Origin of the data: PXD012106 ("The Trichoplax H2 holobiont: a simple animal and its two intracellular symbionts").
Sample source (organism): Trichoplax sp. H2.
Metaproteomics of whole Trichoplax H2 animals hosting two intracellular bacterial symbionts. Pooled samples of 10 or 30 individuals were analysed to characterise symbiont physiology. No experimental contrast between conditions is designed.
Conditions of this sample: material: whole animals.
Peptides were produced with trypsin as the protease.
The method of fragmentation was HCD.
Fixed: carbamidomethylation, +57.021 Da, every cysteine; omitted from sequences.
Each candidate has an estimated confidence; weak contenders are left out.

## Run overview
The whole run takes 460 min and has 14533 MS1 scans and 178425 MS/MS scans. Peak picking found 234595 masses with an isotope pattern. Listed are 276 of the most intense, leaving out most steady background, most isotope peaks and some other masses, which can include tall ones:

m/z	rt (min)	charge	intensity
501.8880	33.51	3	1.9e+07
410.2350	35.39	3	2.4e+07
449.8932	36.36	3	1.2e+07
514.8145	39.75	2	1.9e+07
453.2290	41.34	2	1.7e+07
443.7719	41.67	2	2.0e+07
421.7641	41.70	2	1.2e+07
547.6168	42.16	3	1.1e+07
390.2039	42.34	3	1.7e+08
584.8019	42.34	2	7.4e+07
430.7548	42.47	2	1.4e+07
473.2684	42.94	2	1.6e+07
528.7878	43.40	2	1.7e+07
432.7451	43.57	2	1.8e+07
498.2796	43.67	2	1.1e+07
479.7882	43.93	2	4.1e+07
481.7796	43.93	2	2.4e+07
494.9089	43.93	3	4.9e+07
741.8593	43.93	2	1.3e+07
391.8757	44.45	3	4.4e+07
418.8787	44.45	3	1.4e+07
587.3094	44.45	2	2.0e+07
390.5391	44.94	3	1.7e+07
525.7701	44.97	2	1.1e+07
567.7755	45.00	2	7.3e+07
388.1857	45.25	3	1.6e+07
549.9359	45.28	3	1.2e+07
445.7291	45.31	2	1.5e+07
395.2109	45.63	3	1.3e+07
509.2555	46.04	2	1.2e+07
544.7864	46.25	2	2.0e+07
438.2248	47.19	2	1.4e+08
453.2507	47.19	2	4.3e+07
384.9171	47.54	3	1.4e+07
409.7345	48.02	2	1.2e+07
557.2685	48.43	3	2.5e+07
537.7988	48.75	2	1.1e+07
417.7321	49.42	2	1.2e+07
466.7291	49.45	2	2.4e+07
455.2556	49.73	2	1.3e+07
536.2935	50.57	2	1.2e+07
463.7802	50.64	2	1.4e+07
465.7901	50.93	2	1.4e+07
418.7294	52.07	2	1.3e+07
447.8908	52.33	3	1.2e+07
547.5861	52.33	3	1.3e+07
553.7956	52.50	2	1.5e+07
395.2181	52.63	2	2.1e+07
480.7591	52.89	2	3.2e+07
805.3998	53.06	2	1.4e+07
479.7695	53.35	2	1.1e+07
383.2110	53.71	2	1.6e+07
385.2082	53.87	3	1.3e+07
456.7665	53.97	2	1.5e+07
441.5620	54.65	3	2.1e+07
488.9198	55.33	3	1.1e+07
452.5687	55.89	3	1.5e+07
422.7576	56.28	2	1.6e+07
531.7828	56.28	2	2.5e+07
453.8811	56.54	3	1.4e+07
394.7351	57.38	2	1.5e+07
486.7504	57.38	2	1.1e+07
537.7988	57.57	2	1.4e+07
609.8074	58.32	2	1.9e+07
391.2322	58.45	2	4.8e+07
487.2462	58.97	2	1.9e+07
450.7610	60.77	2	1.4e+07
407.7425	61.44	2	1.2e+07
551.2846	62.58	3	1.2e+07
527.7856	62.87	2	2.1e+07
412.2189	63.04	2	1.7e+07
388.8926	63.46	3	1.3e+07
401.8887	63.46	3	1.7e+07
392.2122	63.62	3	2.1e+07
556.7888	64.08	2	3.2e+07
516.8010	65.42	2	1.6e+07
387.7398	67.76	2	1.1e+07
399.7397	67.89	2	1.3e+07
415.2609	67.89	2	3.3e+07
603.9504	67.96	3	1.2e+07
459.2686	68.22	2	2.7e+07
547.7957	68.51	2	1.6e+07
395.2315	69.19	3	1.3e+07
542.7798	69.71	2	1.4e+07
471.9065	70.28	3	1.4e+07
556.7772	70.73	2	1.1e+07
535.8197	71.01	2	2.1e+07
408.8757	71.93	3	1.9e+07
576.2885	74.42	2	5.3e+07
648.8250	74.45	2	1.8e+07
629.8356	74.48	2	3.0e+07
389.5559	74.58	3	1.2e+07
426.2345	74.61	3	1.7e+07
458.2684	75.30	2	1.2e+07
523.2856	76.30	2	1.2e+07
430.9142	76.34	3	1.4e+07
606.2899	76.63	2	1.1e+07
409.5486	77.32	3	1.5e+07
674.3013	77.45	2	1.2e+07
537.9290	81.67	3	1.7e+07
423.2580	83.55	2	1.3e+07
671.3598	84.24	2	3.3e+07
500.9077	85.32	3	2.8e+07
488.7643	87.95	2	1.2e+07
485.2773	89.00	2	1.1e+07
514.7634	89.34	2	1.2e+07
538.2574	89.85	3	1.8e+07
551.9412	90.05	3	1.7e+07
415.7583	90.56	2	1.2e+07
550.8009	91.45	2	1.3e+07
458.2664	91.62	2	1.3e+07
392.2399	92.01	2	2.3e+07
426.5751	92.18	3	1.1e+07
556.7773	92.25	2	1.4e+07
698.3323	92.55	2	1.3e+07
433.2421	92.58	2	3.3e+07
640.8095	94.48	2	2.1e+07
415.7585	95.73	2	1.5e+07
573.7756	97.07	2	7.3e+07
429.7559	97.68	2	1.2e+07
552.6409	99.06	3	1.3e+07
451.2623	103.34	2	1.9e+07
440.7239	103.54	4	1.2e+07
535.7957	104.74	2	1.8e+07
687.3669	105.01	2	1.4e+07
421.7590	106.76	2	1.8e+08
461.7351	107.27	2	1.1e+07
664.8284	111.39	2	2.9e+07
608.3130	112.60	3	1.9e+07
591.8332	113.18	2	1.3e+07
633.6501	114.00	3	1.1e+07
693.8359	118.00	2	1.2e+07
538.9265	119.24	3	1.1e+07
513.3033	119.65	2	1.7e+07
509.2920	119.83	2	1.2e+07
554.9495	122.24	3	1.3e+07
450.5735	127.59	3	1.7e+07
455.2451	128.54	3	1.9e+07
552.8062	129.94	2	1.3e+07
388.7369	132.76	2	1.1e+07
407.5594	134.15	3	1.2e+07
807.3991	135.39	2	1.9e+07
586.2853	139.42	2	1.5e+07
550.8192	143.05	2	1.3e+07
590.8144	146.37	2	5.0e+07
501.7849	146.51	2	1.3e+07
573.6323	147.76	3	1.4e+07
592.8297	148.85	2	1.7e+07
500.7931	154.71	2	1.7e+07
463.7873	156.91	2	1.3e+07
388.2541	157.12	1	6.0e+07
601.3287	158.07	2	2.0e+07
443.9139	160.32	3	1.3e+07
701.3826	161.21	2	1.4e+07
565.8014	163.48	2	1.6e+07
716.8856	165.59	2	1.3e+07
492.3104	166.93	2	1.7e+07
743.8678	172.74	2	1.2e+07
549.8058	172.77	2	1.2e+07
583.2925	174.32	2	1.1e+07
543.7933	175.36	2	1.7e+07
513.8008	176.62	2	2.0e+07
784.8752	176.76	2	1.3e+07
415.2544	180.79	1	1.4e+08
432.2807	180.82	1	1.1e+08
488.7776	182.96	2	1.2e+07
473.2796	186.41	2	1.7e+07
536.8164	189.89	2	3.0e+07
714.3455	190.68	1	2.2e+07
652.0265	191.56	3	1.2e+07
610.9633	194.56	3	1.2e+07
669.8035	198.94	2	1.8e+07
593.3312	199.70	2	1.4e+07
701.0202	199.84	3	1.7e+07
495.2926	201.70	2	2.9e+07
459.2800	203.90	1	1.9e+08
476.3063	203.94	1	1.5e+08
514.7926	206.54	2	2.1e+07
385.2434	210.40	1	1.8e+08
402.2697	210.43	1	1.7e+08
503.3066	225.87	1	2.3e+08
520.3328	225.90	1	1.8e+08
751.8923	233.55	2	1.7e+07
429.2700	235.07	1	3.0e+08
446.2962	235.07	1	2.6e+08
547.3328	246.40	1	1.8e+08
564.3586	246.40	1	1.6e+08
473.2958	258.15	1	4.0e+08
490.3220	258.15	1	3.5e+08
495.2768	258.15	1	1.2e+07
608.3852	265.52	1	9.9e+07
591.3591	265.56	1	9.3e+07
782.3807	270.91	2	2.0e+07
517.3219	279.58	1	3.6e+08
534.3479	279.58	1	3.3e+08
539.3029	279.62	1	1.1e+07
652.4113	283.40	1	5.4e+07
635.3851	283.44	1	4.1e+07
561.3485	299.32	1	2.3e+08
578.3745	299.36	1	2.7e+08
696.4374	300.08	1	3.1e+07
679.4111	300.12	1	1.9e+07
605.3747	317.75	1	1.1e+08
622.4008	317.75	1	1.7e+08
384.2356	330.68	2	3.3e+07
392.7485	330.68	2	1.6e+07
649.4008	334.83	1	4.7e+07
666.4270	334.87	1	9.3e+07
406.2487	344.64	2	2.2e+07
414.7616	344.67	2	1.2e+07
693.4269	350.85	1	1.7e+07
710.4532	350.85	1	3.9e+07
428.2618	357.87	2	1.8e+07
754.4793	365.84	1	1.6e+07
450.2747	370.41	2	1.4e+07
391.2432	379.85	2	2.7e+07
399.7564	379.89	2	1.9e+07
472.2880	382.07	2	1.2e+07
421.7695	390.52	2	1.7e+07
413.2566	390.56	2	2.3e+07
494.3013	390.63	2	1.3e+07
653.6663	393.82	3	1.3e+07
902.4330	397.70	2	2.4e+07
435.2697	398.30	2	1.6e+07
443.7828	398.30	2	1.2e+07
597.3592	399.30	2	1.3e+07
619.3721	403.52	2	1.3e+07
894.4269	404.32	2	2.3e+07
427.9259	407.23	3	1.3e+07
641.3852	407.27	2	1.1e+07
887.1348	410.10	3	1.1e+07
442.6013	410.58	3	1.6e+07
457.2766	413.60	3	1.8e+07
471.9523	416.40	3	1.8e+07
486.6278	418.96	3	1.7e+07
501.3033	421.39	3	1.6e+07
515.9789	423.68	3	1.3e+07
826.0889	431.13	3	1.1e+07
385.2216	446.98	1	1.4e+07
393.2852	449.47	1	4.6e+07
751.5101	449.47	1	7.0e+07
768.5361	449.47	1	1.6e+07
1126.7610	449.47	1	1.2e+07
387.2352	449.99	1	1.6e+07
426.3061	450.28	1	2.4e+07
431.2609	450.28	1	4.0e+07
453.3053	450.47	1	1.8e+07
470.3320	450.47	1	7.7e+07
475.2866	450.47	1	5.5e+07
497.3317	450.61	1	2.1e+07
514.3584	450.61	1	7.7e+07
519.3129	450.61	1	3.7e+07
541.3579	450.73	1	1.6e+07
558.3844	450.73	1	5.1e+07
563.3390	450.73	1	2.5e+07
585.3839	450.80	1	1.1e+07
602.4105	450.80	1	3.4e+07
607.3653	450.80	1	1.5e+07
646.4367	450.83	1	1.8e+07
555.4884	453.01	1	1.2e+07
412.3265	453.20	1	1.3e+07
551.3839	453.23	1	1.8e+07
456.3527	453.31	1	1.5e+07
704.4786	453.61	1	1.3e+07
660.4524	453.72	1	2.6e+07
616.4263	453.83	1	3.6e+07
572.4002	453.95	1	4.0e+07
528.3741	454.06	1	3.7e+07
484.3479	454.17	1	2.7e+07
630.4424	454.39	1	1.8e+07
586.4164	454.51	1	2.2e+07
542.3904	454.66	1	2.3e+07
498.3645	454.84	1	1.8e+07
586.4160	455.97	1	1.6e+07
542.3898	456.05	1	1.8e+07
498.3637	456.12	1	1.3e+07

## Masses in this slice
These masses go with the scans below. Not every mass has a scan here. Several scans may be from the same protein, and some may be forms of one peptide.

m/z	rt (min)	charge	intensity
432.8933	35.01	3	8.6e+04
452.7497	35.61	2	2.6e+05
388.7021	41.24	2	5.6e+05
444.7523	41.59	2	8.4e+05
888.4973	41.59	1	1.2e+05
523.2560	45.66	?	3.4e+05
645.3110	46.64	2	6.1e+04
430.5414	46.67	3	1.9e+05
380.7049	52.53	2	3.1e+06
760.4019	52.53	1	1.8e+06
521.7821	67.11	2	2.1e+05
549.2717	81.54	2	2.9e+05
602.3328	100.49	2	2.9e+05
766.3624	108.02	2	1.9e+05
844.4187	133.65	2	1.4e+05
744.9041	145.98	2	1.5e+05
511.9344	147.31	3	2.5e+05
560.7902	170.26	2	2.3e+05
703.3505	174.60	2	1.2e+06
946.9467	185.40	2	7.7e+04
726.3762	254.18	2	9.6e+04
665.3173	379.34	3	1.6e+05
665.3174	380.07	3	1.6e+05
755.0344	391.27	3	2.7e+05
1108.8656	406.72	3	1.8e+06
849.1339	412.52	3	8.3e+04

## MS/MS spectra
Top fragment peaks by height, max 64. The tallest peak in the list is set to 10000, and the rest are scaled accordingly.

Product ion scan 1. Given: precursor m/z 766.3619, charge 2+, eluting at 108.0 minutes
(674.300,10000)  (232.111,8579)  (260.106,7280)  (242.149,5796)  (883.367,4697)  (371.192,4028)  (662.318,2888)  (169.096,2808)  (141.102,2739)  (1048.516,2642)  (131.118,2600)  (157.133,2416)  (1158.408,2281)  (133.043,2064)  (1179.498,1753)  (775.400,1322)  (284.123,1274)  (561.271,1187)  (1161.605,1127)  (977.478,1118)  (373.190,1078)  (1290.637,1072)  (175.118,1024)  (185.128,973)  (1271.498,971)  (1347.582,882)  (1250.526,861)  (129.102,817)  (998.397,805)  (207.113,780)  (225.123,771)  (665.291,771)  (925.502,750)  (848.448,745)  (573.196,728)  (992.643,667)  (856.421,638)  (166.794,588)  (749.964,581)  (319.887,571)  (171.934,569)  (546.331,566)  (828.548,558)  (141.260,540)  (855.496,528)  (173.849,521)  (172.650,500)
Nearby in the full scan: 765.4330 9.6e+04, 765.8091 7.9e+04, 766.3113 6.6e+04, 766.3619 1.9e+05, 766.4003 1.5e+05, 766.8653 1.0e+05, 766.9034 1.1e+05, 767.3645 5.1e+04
Proposed sequence: ALPADCEITGNTNR
P(correct): 99%
From: RAVE complex protein Rav1 C-terminal domain-containing protein (TRIADDRAFT_54433, B3RS08, Trichoplax adhaerens)
Fragment ions: imm. C(cam) 133.043, a2 157.133, y1 175.118, b2 185.128, internal PAD 284.123, y5 561.271, internal PADCE 573.196, y6 662.318, y12-H2O^2 665.291, y12^2 674.300, y7 775.400, y10 1179.498, y11 1250.526, y12 1347.582
Looks chimeric with: LQEIAENTSAQSIK (2+), giving b2 242.149, b3 371.192, y8 848.448, y9 977.478, y10 1048.516, y11 1161.605

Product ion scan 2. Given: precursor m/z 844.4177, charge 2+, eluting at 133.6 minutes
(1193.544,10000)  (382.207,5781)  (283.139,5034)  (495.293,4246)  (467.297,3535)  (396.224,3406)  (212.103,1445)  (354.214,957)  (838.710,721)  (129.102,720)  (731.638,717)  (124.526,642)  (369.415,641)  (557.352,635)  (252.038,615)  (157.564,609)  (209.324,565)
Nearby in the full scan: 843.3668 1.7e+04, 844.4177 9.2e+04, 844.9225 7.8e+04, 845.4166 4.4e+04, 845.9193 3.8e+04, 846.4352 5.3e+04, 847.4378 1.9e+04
Proposed sequence: IPNAVPTGDSCTLSQK
P(correct): 60%
From: RAVE complex protein Rav1 C-terminal domain-containing protein (TRIADDRAFT_54433, B3RS08, Trichoplax adhaerens), if the peptide is right
Fragment ions: y1-H2O 129.102, internal PN 212.103, internal PNA 283.139, internal PNAV 382.207, b4 396.224, a5 467.297, b5 495.293, y11 1193.544

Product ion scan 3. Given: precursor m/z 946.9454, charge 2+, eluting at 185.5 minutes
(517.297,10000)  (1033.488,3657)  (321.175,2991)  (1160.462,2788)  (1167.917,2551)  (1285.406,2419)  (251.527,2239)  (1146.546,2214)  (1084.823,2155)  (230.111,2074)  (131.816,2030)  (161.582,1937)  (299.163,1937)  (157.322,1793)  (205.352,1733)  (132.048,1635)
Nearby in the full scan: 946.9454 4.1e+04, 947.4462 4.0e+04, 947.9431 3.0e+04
Proposed sequence: INDTSDTLDWSQPVSSK
P(correct): 60%
From: RAVE complex protein Rav1 C-terminal domain-containing protein (TRIADDRAFT_54433, B3RS08, Trichoplax adhaerens), if the peptide is right
Fragment ions: y3 321.175, y5 517.297, y9 1033.488

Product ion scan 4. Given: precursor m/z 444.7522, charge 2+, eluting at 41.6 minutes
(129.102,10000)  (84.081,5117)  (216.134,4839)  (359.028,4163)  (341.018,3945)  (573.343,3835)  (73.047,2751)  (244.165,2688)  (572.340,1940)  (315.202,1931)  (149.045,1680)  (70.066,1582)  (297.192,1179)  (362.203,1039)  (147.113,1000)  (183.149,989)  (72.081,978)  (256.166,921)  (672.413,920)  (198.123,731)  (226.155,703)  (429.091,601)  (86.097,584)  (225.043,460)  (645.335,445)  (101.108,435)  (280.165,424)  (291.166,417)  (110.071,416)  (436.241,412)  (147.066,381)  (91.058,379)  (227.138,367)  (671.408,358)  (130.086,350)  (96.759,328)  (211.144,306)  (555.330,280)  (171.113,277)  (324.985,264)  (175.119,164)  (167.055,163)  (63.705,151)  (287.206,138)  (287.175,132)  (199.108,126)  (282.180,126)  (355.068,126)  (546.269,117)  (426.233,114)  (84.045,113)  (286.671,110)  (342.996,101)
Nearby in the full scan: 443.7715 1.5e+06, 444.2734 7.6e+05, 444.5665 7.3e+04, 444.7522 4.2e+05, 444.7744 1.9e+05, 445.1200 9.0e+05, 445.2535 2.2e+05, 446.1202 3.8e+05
Proposed sequence: KGASAMVPK
P(correct): 90%
From: TCTP domain-containing protein (TRIADDRAFT_36985, B3RLY3, Trichoplax adhaerens)
Fragment ions: imm. P 70.066, imm. V 72.081, imm. K-NH3 84.081, a1 101.108, y1-H2O 129.102, y1-NH3 130.086, y1 147.113, y2-H2O 226.155, y2-NH3 227.138, y2 244.165, prec-NH3^2 436.241, b6 546.269, b7 645.335
Looks chimeric with: SKVPIAGSK (2+), giving b2 216.134, y3 291.166, b3 315.202, y4 362.203, y6 572.340, y7 671.408

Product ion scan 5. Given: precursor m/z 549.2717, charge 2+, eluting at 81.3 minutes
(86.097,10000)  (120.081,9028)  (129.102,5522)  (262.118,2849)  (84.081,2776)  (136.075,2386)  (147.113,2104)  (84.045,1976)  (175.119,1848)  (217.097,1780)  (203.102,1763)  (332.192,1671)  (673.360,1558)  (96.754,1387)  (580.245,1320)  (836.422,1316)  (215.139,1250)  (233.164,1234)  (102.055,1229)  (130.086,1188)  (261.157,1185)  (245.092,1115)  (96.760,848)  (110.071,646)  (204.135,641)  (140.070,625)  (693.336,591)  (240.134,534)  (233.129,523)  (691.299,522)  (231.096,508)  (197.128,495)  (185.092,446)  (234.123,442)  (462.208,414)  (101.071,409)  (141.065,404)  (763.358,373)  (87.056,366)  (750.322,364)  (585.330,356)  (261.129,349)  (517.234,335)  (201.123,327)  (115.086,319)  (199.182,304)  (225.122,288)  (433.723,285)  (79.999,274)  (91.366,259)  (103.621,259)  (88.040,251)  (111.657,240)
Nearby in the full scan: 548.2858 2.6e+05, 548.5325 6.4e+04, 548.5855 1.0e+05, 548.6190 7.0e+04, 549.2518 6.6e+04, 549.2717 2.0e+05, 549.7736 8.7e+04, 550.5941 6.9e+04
Proposed sequence: FNYGNAVANK
P(correct): 99%
From: AB hydrolase-1 domain-containing protein (TRIADDRAFT_55453, B3RUY0, Trichoplax adhaerens)
Fragment ions: imm. K-NH3 84.081, imm. N 87.056, imm. F 120.081, y1-H2O 129.102, y1-NH3 130.086, imm. Y 136.075, y1 147.113, a2 234.123, b2-NH3 245.092, y2 261.157, b2 262.118, y3 332.192, y7 673.360, y8 836.422

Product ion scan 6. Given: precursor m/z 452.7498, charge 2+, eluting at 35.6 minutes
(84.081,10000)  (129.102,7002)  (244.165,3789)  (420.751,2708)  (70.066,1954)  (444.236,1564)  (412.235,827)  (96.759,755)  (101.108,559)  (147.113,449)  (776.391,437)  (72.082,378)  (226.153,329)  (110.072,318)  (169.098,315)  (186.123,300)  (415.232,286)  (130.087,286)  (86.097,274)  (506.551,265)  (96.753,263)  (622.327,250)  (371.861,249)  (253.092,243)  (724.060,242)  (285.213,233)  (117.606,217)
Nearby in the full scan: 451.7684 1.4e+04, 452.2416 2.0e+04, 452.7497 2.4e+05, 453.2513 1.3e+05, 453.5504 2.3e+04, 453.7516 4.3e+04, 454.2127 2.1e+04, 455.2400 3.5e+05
Proposed sequence: KGASAM[Oxidation]VPK
P(correct): 99%
From: TCTP domain-containing protein (TRIADDRAFT_36985, B3RLY3, Trichoplax adhaerens)
Fragment ions: imm. P 70.066, imm. V 72.082, imm. K-NH3 84.081, a1 101.108, y1-H2O 129.102, y1-NH3 130.087, y1 147.113, b2-NH3 169.098, b2 186.123, y2-H2O 226.153, y2 244.165, b5 415.232, prec-CH4SO^2 420.751, prec-NH3^2 444.236, y8 776.391

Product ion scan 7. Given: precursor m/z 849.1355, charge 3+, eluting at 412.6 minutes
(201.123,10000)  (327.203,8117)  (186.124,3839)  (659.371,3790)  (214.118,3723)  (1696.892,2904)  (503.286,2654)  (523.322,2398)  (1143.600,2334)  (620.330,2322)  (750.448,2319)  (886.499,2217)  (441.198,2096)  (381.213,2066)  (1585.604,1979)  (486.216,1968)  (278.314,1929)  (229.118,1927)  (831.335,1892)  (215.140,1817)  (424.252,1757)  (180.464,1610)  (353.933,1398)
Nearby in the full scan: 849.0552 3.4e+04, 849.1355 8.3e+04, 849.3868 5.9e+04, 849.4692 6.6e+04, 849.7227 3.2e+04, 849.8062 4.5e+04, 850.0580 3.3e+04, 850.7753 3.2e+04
Proposed sequence: NVLPVNLVPDDLIEQVQGVLQDK
P(correct): 90%
From: UBR-type domain-containing protein (TRIADDRAFT_58408, B3S209, Trichoplax adhaerens)
Fragment ions: a2 186.124, internal DL-CO 201.123, b2 214.118, internal DL 229.118, b3 327.203, b4 424.252, internal PDDL 441.198, y4 503.286, b5 523.322, y6 659.371, b7 750.448, y8 886.499, y10 1143.600, y15 1696.892

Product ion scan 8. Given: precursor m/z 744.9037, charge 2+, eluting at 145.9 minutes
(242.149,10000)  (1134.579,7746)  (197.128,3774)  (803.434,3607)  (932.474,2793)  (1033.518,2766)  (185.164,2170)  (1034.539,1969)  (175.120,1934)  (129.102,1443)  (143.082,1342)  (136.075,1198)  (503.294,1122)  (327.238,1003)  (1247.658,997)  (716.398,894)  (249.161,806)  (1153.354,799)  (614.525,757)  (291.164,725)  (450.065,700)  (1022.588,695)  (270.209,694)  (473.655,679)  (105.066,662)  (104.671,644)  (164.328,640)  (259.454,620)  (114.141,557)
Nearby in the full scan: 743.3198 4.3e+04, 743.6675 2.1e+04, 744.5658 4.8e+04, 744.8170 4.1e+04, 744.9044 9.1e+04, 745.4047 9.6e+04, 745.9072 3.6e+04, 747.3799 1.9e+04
Proposed sequence: AAVITTESNVTNLR
P(correct): 99%
From: RAVE complex protein Rav1 C-terminal domain-containing protein (TRIADDRAFT_54433, B3RS08, Trichoplax adhaerens)
Fragment ions: b2 143.082, y1 175.120, b3 242.149, y4 503.294, y6 716.398, y7 803.434, y8 932.474, y9 1033.518, y10 1134.579, y11 1247.658

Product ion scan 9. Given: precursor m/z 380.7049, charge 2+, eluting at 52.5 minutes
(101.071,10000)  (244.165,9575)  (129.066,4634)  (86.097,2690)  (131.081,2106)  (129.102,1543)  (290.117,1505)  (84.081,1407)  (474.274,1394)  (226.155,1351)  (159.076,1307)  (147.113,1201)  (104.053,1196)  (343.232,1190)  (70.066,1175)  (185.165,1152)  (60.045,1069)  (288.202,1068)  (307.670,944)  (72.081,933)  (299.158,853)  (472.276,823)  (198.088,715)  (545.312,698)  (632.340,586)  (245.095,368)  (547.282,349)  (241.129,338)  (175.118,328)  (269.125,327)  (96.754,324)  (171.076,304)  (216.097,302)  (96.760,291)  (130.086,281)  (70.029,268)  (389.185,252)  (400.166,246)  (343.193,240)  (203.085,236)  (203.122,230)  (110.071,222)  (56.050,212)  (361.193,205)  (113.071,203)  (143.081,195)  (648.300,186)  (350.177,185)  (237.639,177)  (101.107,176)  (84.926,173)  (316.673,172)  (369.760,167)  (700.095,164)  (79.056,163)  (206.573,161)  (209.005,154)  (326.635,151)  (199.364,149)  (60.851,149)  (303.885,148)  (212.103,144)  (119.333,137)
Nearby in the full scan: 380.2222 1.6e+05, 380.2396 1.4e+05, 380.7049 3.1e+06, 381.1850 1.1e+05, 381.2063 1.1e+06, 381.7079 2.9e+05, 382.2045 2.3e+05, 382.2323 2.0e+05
Proposed sequence: GASAMVPK
P(correct): 99%
From: TCTP domain-containing protein (TRIADDRAFT_36985, B3RLY3, Trichoplax adhaerens)
Fragment ions: imm. S 60.045, imm. P 70.066, imm. V 72.081, imm. K-NH3 84.081, a2 101.071, imm. K 101.107, imm. M 104.053, b2 129.066, y1-H2O 129.102, y1-NH3 130.086, internal AS-CO 131.081, y1 147.113, internal AS 159.076, b3-H2O 198.088, internal AM 203.085, b3 216.097, y2-H2O 226.155, y4^2 237.639, y2 244.165, b4-H2O 269.125, internal SAM 290.117, y6-H2O^2 307.670, y6^2 316.673, y3 343.232, internal SAMV 389.185, b5-H2O 400.166, y4 474.274, y5 545.312, y6 632.340

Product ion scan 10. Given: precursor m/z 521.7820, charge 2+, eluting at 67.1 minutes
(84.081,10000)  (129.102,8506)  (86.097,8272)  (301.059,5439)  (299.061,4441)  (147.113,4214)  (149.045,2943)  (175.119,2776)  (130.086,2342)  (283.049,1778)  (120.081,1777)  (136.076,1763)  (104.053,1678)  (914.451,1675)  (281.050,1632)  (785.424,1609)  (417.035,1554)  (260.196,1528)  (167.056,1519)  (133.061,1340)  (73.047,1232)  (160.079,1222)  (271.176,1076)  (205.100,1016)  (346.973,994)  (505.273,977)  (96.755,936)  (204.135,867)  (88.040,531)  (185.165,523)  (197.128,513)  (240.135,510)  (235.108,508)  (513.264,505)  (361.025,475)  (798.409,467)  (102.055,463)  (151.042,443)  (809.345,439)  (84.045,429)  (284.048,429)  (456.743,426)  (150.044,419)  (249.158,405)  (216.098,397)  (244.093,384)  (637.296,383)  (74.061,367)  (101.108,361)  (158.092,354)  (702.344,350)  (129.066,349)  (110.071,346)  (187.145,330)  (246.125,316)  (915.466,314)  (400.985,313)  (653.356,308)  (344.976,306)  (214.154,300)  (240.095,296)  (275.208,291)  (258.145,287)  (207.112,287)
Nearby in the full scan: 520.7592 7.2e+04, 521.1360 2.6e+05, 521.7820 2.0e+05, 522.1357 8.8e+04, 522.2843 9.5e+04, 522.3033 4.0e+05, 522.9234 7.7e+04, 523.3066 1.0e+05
Proposed sequence: KEFQSYIK
P(correct): 90%
From: TCTP domain-containing protein (TRIADDRAFT_36985, B3RLY3, Trichoplax adhaerens)
Fragment ions: imm. E-H2O 84.045, imm. K-NH3 84.081, imm. L/I 86.097, a1 101.108, imm. E 102.055, imm. F 120.081, y1-H2O 129.102, y1-NH3 130.086, imm. Y 136.076, y1 147.113, b2-H2O 240.135, b2 258.145, y2 260.196, prec-NH3^2 513.264, y6 785.424, y7 914.451

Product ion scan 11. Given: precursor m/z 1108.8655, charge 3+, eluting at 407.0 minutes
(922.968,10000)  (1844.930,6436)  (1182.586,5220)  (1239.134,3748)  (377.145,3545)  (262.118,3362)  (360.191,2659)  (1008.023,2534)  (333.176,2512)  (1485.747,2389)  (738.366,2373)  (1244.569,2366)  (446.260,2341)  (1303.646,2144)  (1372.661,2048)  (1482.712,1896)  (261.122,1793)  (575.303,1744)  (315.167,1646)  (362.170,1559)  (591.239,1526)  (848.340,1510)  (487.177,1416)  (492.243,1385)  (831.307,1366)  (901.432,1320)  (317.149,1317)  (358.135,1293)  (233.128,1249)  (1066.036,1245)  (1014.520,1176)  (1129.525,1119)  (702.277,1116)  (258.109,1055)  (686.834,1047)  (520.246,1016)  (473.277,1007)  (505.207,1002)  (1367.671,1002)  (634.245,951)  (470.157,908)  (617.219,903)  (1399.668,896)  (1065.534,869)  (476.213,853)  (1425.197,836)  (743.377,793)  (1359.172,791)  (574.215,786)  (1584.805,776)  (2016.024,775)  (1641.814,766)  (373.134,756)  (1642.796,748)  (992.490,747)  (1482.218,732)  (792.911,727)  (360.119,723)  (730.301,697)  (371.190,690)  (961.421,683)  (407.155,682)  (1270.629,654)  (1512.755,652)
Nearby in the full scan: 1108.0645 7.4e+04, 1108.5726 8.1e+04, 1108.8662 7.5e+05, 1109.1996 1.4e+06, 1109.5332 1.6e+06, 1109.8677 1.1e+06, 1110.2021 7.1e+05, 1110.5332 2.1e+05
Proposed sequence: DVFNDQEIFSDGIPYVLKDDLYYEIEGK
P(correct): 99%
From: TCTP domain-containing protein (TRIADDRAFT_36985, B3RLY3, Trichoplax adhaerens)
Fragment ions: internal PY-CO 233.128, internal QE 258.109, internal PY 261.122, internal FN 262.118, y3-H2O 315.167, y3 333.176, internal NDQ 358.135, internal PYV 360.191, b3 362.170, internal QEI 371.190, internal DQE 373.134, internal FND 377.145, internal FSDG 407.155, y4 446.260, internal IPYV 473.277, b4 476.213, internal NDQE 487.177, internal FNDQ 505.207, b5-NH3 574.215, y5 575.303, b5 591.239, y11^2 686.834, b6-NH3 702.277, y6 738.366, y12^2 743.377, y13^2 792.911, b7-NH3 831.307, b7 848.340, y7 901.432, y15^2 922.968, b8 961.421, y17^2 1008.023, y8 1014.520, y18^2 1065.534, y18^2+i 1066.036, y20^2 1182.586, y21^2 1239.134, y10 1244.569, y22^2 1303.646, y23-NH3^2 1359.172, y23^2 1367.671, y11 1372.661, y24^2 1425.197, y25^2 1482.218, y25^2+i 1482.712, y12 1485.747, y13 1584.805, y15 1844.930

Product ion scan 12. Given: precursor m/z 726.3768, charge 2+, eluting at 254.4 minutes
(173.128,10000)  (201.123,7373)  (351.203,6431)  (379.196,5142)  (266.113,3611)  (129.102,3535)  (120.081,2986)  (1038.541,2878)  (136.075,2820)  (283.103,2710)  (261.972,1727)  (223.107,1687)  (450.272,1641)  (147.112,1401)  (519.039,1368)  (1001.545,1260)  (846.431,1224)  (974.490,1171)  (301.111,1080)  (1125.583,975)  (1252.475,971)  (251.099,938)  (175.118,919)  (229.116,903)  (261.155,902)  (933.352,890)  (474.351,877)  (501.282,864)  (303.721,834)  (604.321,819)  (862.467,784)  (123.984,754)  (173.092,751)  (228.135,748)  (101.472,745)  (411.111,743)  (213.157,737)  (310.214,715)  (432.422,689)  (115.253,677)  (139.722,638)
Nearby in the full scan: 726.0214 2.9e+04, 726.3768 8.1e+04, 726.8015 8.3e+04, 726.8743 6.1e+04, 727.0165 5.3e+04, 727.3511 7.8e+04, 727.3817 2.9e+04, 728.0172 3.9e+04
Proposed sequence: [Gln->pyro-Glu]-QGPLVQAAENSINK
P(correct): 90%
From: Retinol dehydrogenase 8 (TRIADDRAFT_23081, B3RRH8, Trichoplax adhaerens)
Fragment ions: y1-H2O 129.102, y1 147.112, y2 261.155, b3 266.113, a4 351.203, b4 379.196, y8 846.431, y9 974.490

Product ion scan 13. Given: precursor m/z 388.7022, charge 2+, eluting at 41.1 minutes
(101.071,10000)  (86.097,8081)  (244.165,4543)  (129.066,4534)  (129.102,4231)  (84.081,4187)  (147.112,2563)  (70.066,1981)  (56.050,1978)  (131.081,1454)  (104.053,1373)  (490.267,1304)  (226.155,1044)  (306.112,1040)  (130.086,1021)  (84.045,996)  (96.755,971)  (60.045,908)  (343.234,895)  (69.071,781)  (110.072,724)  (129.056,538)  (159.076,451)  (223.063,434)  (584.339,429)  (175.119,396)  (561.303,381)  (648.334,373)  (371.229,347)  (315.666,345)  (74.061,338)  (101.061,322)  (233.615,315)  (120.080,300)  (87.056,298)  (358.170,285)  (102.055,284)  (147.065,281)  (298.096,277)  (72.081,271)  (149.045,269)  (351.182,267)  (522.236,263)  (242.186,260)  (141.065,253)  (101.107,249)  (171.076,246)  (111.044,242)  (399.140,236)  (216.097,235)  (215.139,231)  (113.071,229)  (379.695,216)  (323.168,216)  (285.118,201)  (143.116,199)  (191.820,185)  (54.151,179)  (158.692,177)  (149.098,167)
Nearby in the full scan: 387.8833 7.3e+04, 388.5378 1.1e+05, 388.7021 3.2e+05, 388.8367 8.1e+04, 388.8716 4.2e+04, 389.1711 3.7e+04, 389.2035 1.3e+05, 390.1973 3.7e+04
Compared with scan 9, this peptide measures about 15.99 Da heavier. Recurring here: scan 9's b2, b3, y1, y2 and y3. Moved by the same mass: scan 9's y4 to 490.267, y5 to 561.303, y6 to 648.334.
Proposed sequence: GASAM[Oxidation]VPK
P(correct): 99%
From: TCTP domain-containing protein (TRIADDRAFT_36985, B3RLY3, Trichoplax adhaerens)
Fragment ions: imm. S 60.045, imm. P 70.066, imm. V 72.081, imm. K-NH3 84.081, a2 101.071, imm. K 101.107, imm. M 104.053, b2 129.066, y1-H2O 129.102, y1-NH3 130.086, internal AS-CO 131.081, internal AS-H2O 141.065, y1 147.112, internal AS 159.076, b3 216.097, y2-H2O 226.155, y2 244.165, internal SAM[Oxidation] 306.112, y6-H2O^2 315.666, y3 343.234, y7-H2O^2 351.182, prec-H2O^2 379.695, y4 490.267, y5 561.303, y6-CH4SO 584.339, y6 648.334

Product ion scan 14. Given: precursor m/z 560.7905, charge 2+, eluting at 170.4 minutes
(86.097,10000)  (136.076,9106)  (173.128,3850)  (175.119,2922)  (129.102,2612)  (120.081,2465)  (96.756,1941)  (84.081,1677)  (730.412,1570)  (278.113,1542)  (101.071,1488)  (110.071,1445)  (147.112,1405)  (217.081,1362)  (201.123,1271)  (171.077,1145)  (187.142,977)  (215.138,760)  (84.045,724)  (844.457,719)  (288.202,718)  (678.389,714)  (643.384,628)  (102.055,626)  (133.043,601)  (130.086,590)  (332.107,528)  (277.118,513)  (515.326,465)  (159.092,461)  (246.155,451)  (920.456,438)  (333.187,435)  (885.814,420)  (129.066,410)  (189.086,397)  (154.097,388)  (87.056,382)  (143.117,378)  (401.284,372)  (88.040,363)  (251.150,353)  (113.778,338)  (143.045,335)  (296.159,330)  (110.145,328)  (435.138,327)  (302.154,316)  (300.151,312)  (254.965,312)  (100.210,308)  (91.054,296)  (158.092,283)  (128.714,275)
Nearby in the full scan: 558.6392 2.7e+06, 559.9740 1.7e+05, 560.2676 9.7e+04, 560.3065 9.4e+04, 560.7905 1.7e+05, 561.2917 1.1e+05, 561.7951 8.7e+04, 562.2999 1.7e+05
Proposed sequence: [Acetyl]-AYNSQNLIR
P(correct): 99%
From: Tryptophan synthase beta chain-like PALP domain-containing protein (TRIADDRAFT_53453, B3RP97, Trichoplax adhaerens)
Fragment ions: imm. Q-NH3 84.045, imm. L/I 86.097, imm. N 87.056, imm. Q 101.071, imm. Y 136.076, y1-NH3 158.092, y1 175.119, b2 277.118, internal YN 278.113, y2 288.202, y3 401.284, y4 515.326, y5 643.384, y6 730.412, y7 844.457

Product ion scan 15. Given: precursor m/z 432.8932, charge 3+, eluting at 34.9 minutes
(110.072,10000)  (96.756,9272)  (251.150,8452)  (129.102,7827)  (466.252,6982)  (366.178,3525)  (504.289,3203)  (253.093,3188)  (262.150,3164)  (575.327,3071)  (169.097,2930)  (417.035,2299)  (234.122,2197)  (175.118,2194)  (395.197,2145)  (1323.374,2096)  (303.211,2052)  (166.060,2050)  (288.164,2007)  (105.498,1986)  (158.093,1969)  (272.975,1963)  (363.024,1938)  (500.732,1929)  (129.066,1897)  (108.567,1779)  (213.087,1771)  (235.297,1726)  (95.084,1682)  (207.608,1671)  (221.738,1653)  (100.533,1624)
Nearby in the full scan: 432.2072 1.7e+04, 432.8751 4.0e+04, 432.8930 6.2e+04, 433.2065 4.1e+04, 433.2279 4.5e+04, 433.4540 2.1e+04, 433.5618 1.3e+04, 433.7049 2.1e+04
Proposed sequence: LHDPASTASNKR
P(correct): 99%
From: RAVE complex protein Rav1 C-terminal domain-containing protein (TRIADDRAFT_54433, B3RS08, Trichoplax adhaerens)
Fragment ions: imm. H 110.072, y1-NH3 158.093, internal PA 169.097, y1 175.118, internal DP 213.087, b2 251.150, internal HD 253.093, y5^2 288.164, y2 303.211, b3 366.178, y11^3 395.197, y9^2 466.252, y4 504.289, y5 575.327

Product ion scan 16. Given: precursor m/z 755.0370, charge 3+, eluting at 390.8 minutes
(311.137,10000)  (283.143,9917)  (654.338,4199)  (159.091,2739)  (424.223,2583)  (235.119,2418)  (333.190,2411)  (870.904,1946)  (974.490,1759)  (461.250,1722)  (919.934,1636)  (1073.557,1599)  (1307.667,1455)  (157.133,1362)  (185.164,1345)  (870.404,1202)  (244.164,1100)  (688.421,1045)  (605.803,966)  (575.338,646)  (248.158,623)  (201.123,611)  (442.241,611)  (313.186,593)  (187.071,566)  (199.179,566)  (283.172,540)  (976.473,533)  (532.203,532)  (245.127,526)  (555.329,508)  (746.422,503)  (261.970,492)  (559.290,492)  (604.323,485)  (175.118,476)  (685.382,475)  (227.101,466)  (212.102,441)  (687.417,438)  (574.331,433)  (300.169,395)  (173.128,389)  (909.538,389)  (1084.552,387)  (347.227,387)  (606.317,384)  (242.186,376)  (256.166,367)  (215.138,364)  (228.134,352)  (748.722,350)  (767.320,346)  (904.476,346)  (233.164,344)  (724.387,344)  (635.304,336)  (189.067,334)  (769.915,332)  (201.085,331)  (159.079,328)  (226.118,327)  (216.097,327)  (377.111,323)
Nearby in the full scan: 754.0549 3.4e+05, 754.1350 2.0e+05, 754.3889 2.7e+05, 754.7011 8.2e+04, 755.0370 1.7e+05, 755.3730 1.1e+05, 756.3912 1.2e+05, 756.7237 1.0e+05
Proposed sequence: YFIVGMEDPHVGDDIIGAWK via the M+1 peak
P(correct): 99%
From: AB hydrolase-1 domain-containing protein (TRIADDRAFT_55453, B3RUY0, Trichoplax adhaerens)
Fragment ions: imm. W 159.091, internal GM 189.067, internal PH 235.119, a2 283.143, b2 311.137, y2 333.190, b3 424.223, y4 461.250, y5 574.331, y5+i 575.338, y12^2 654.338, y6 687.417, y6+i 688.421, y16^2 870.404, y16^2+i 870.904, y17^2 919.934, y9 974.490, y18^2 976.473, y10 1073.557, y12 1307.667

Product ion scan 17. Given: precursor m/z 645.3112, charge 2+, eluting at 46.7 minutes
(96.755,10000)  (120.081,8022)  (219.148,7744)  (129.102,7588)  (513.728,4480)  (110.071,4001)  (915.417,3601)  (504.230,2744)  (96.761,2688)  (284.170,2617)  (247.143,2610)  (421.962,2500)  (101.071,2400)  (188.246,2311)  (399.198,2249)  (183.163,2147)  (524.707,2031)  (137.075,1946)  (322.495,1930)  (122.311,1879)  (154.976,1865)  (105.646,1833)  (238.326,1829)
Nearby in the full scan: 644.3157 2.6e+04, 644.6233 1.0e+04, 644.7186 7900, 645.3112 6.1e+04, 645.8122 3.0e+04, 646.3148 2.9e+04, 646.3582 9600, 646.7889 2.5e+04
Proposed sequence: VFQSSGDAVDHK
P(correct): 90%
From: RAVE complex protein Rav1 C-terminal domain-containing protein (TRIADDRAFT_54433, B3RS08, Trichoplax adhaerens)
Fragment ions: imm. Q 101.071, imm. H 110.071, imm. F 120.081, y1-H2O 129.102, a2 219.148, b2 247.143, y2 284.170, y3 399.198, y10-NH3^2 513.728, y9 915.417

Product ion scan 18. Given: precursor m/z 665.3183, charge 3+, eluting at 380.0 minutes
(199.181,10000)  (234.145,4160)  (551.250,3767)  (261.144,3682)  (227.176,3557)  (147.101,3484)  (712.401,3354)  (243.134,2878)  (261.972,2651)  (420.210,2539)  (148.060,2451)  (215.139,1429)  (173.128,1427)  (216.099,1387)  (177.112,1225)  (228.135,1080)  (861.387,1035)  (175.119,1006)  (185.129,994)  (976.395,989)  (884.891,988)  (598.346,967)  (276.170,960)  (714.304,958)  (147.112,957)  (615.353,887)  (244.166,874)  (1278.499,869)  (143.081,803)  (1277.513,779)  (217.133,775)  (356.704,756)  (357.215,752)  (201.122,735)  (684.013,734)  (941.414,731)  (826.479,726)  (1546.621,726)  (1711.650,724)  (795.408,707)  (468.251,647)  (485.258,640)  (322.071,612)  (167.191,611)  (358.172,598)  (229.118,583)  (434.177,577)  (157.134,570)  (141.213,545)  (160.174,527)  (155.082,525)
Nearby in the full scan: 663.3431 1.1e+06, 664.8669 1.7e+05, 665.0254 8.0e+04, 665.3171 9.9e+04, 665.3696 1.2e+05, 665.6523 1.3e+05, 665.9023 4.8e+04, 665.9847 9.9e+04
Proposed sequence: ILNTFKDWDFYMGESK
P(correct): 99%
From: TCTP domain-containing protein (TRIADDRAFT_36985, B3RLY3, Trichoplax adhaerens)
Fragment ions: y1 147.112, a2 199.181, b2 227.176, y2 234.145, y4 420.210, y5 551.250, y6 714.304, y7 861.387, y8 976.395, y10 1277.513

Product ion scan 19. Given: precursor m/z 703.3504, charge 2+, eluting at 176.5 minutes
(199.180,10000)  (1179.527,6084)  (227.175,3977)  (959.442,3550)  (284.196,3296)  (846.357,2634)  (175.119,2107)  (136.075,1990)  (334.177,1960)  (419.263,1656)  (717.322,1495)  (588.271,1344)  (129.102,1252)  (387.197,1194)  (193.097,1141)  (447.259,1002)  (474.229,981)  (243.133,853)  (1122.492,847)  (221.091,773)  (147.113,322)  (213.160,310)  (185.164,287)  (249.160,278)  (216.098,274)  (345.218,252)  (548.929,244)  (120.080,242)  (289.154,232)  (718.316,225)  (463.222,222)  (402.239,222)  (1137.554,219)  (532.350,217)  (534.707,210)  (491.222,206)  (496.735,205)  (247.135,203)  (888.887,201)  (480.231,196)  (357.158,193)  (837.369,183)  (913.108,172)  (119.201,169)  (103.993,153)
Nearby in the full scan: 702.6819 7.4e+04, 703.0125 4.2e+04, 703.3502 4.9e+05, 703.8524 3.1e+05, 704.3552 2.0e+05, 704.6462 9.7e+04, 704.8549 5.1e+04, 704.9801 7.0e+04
Proposed sequence: LLGYLEENSPDR
P(correct): 99%
From: TCTP domain-containing protein (TRIADDRAFT_36985, B3RLY3, Trichoplax adhaerens)
Fragment ions: imm. Y 136.075, y1 175.119, internal GY-CO 193.097, a2 199.180, internal GY 221.091, b2 227.175, internal LE 243.133, b3 284.196, internal LGY 334.177, y3 387.197, a4 419.263, b4 447.259, y4 474.229, y5 588.271, y6 717.322, y7 846.357, y8 959.442, y9 1122.492, y10 1179.527

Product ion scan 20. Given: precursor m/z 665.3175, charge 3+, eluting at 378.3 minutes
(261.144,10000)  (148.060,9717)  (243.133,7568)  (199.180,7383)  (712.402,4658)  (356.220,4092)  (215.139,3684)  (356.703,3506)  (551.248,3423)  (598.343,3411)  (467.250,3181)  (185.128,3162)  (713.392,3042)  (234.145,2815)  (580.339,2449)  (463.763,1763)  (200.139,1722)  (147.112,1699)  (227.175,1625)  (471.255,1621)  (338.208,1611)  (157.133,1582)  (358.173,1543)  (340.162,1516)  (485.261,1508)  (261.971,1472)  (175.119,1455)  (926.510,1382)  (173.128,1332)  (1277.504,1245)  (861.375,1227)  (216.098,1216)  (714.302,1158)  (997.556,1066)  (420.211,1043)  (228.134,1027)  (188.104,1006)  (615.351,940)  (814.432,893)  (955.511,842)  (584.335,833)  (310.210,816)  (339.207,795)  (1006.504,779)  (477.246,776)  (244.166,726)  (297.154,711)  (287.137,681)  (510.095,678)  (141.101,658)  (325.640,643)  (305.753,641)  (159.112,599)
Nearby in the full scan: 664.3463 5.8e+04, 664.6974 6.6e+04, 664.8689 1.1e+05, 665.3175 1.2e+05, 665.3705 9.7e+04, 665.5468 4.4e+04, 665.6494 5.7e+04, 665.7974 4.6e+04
The same precursor as scan 18, but 2 min earlier. Recurring here: scan 18's b2, y1, y2, y4, y5, y6, y7 and y10.
Proposed sequence: ILNTFKDWDFYMGESK
P(correct): 99%
From: TCTP domain-containing protein (TRIADDRAFT_36985, B3RLY3, Trichoplax adhaerens)
Fragment ions: y1 147.112, a2 199.180, b2 227.175, y2 234.145, y4 420.211, y5 551.248, y6 714.302, b7-H2O 814.432, y7 861.375, y10 1277.504

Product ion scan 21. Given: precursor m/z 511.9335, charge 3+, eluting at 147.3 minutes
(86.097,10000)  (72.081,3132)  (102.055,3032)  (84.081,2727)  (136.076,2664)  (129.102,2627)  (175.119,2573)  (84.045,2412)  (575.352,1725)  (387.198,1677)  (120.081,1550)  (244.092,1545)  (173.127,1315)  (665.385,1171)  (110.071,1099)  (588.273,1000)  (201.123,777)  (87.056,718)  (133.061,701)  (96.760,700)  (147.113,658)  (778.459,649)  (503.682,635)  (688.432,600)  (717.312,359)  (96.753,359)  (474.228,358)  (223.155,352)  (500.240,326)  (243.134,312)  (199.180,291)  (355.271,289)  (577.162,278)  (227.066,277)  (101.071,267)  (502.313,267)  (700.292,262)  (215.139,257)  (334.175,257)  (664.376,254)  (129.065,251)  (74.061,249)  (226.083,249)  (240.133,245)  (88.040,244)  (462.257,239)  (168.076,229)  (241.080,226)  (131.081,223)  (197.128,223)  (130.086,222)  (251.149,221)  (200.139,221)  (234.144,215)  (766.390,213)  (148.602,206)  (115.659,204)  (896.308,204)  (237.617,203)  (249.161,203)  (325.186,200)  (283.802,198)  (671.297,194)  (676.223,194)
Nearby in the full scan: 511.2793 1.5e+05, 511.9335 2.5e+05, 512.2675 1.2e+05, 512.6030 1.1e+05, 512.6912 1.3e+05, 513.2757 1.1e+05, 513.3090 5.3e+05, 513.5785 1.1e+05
Compared with scan 19, the neutral mass is about 128.09 Da heavier. Shared peaks include that scan's y1, y3, y4, y5 and y6. Moved by the same mass: that scan's b2 to 355.271 (b3 here), b4 to 575.352 (b5 here).
Proposed sequence: KLLGYLEENSPDR
P(correct): 99%
From: TCTP domain-containing protein (TRIADDRAFT_36985, B3RLY3, Trichoplax adhaerens)
Fragment ions: imm. E-H2O 84.045, imm. K-NH3 84.081, imm. L/I 86.097, imm. N 87.056, imm. D 88.040, imm. E 102.055, imm. Y 136.076, y1 175.119, y4^2 237.617, internal LGY 334.175, b3 355.271, y3 387.198, y4 474.228, b5 575.352, y5 588.273, b6 688.432, y6-NH3 700.292, y6 717.312

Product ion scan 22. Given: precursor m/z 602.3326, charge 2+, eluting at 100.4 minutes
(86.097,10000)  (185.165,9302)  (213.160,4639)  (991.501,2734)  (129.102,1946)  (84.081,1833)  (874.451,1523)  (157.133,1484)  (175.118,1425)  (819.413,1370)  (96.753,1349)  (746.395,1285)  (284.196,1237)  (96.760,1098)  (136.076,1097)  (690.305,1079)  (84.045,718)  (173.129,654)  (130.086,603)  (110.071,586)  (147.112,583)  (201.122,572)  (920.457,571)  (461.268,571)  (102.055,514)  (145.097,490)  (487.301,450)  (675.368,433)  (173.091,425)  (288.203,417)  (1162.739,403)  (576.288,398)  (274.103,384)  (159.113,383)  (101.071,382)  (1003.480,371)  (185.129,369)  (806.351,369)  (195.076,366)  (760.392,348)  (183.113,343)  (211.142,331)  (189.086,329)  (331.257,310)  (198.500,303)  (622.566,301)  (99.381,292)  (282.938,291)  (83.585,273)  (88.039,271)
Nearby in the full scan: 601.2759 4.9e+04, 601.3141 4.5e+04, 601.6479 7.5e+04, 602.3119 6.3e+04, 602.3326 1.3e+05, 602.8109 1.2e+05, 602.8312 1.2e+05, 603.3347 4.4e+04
Proposed sequence: LVATGSVDNSIK
P(correct): 99%
From: Cleavage stimulation factor 50 kDa subunit (TRIADDRAFT_26681, B3RZT4, Trichoplax adhaerens)
Fragment ions: imm. K-NH3 84.081, imm. L/I 86.097, imm. D 88.039, y1-H2O 129.102, y1-NH3 130.086, internal AT-CO 145.097, y1 147.112, internal AT 173.091, internal SI-CO 173.129, internal SI-H2O 183.113, a2 185.165, internal SI 201.122, b2 213.160, b3 284.196, y4 461.268, y5 576.288, y6 675.368, y8 819.413, y9 920.457, y10 991.501

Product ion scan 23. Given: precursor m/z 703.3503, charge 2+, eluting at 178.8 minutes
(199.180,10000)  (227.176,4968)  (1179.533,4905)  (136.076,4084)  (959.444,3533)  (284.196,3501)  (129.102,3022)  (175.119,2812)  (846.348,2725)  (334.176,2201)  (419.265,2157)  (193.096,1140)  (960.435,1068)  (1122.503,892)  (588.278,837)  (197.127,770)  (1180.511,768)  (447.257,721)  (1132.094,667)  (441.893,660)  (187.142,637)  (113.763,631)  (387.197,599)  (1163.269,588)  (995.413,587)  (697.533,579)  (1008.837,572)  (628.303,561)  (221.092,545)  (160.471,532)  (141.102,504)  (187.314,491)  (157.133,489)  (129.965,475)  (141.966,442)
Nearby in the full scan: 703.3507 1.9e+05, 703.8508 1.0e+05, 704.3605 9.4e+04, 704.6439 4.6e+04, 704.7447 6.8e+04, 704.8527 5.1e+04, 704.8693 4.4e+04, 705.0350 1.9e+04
Same precursor as scan 19, but 2 min later. The peaks in common include that scan's b4, y1, y3, y5, y7, y8, y9 and y10.
Proposed sequence: LLGYLEENSPDR
P(correct): 99%
From: TCTP domain-containing protein (TRIADDRAFT_36985, B3RLY3, Trichoplax adhaerens)
Fragment ions: imm. Y 136.076, y1 175.119, internal GY-CO 193.096, a2 199.180, internal GY 221.092, b2 227.176, b3 284.196, internal LGY 334.176, y3 387.197, a4 419.265, b4 447.257, y5 588.278, y7 846.348, y8 959.444, y9 1122.503, y10 1179.533

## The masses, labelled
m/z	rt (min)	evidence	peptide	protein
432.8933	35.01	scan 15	LHDPASTASNKR	RAVE complex protein Rav1 C-terminal domain-containing protein (B3RS08)
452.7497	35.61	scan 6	KGASAM[Oxidation]VPK	TCTP domain-containing protein (B3RLY3)
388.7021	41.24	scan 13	GASAM[Oxidation]VPK	TCTP domain-containing protein (B3RLY3)
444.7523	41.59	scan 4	KGASAMVPK	TCTP domain-containing protein (B3RLY3)
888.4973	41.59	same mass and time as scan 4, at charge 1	KGASAMVPK	TCTP domain-containing protein (B3RLY3)
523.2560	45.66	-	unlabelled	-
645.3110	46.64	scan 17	VFQSSGDAVDHK	RAVE complex protein Rav1 C-terminal domain-containing protein (B3RS08)
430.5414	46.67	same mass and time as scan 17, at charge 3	VFQSSGDAVDHK	RAVE complex protein Rav1 C-terminal domain-containing protein (B3RS08)
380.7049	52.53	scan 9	GASAMVPK	TCTP domain-containing protein (B3RLY3)
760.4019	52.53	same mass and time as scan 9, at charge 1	GASAMVPK	TCTP domain-containing protein (B3RLY3)
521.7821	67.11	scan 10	KEFQSYIK	TCTP domain-containing protein (B3RLY3)
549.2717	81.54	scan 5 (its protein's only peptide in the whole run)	FNYGNAVANK	AB hydrolase-1 domain-containing protein (B3RUY0) (rests on one peptide)
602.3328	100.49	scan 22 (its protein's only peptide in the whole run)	LVATGSVDNSIK	Cleavage stimulation factor 50 kDa subunit (B3RZT4) (rests on one peptide)
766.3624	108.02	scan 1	ALPADCEITGNTNR	RAVE complex protein Rav1 C-terminal domain-containing protein (B3RS08)
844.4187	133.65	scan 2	IPNAVPTGDSCTLSQK (uncertain)	RAVE complex protein Rav1 C-terminal domain-containing protein (B3RS08), if the peptide is right
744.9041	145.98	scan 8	AAVITTESNVTNLR	RAVE complex protein Rav1 C-terminal domain-containing protein (B3RS08)
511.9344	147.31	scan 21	KLLGYLEENSPDR	TCTP domain-containing protein (B3RLY3)
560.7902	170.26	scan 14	[Acetyl]-AYNSQNLIR	Tryptophan synthase beta chain-like PALP domain-containing protein (B3RP97)
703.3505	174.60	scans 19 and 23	LLGYLEENSPDR	TCTP domain-containing protein (B3RLY3)
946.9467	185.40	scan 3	INDTSDTLDWSQPVSSK (uncertain)	RAVE complex protein Rav1 C-terminal domain-containing protein (B3RS08), if the peptide is right
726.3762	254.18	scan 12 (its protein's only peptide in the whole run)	[Gln->pyro-Glu]-QGPLVQAAENSINK	Retinol dehydrogenase 8 (B3RRH8) (rests on one peptide)
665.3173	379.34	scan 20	ILNTFKDWDFYMGESK	TCTP domain-containing protein (B3RLY3)
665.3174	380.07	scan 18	ILNTFKDWDFYMGESK	TCTP domain-containing protein (B3RLY3)
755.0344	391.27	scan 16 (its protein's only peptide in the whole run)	YFIVGMEDPHVGDDIIGAWK via the M+1 peak	AB hydrolase-1 domain-containing protein (B3RUY0) (rests on one peptide)
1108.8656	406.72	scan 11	DVFNDQEIFSDGIPYVLKDDLYYEIEGK	TCTP domain-containing protein (B3RLY3)
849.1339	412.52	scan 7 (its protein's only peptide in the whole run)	NVLPVNLVPDDLIEQVQGVLQDK	UBR-type domain-containing protein (B3S209) (rests on one peptide)

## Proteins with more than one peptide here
- Scans 1, 8, 15 and 17: 4 peptides of RAVE complex protein Rav1 C-terminal domain-containing protein (TRIADDRAFT_54433, B3RS08, Trichoplax adhaerens). These scans cover residues 105-118, 1043-1054, 2149-2162 and 2511-2522 of its 3147 residues. Scans 2 and 3 may belong here too.
- Scans 4, 6, 9, 10, 11, 13, 18, 19, 20, 21 and 23: 7 peptides of TCTP domain-containing protein (TRIADDRAFT_36985, B3RLY3, Trichoplax adhaerens). These scans cover residues 6-33, 83-90, 95-107 and 113-137 of its 169 residues.
- Scans 5 and 16: 2 peptides of AB hydrolase-1 domain-containing protein (TRIADDRAFT_55453, B3RUY0, Trichoplax adhaerens). These scans cover residues 42-51 and 78-97 of its 173 residues.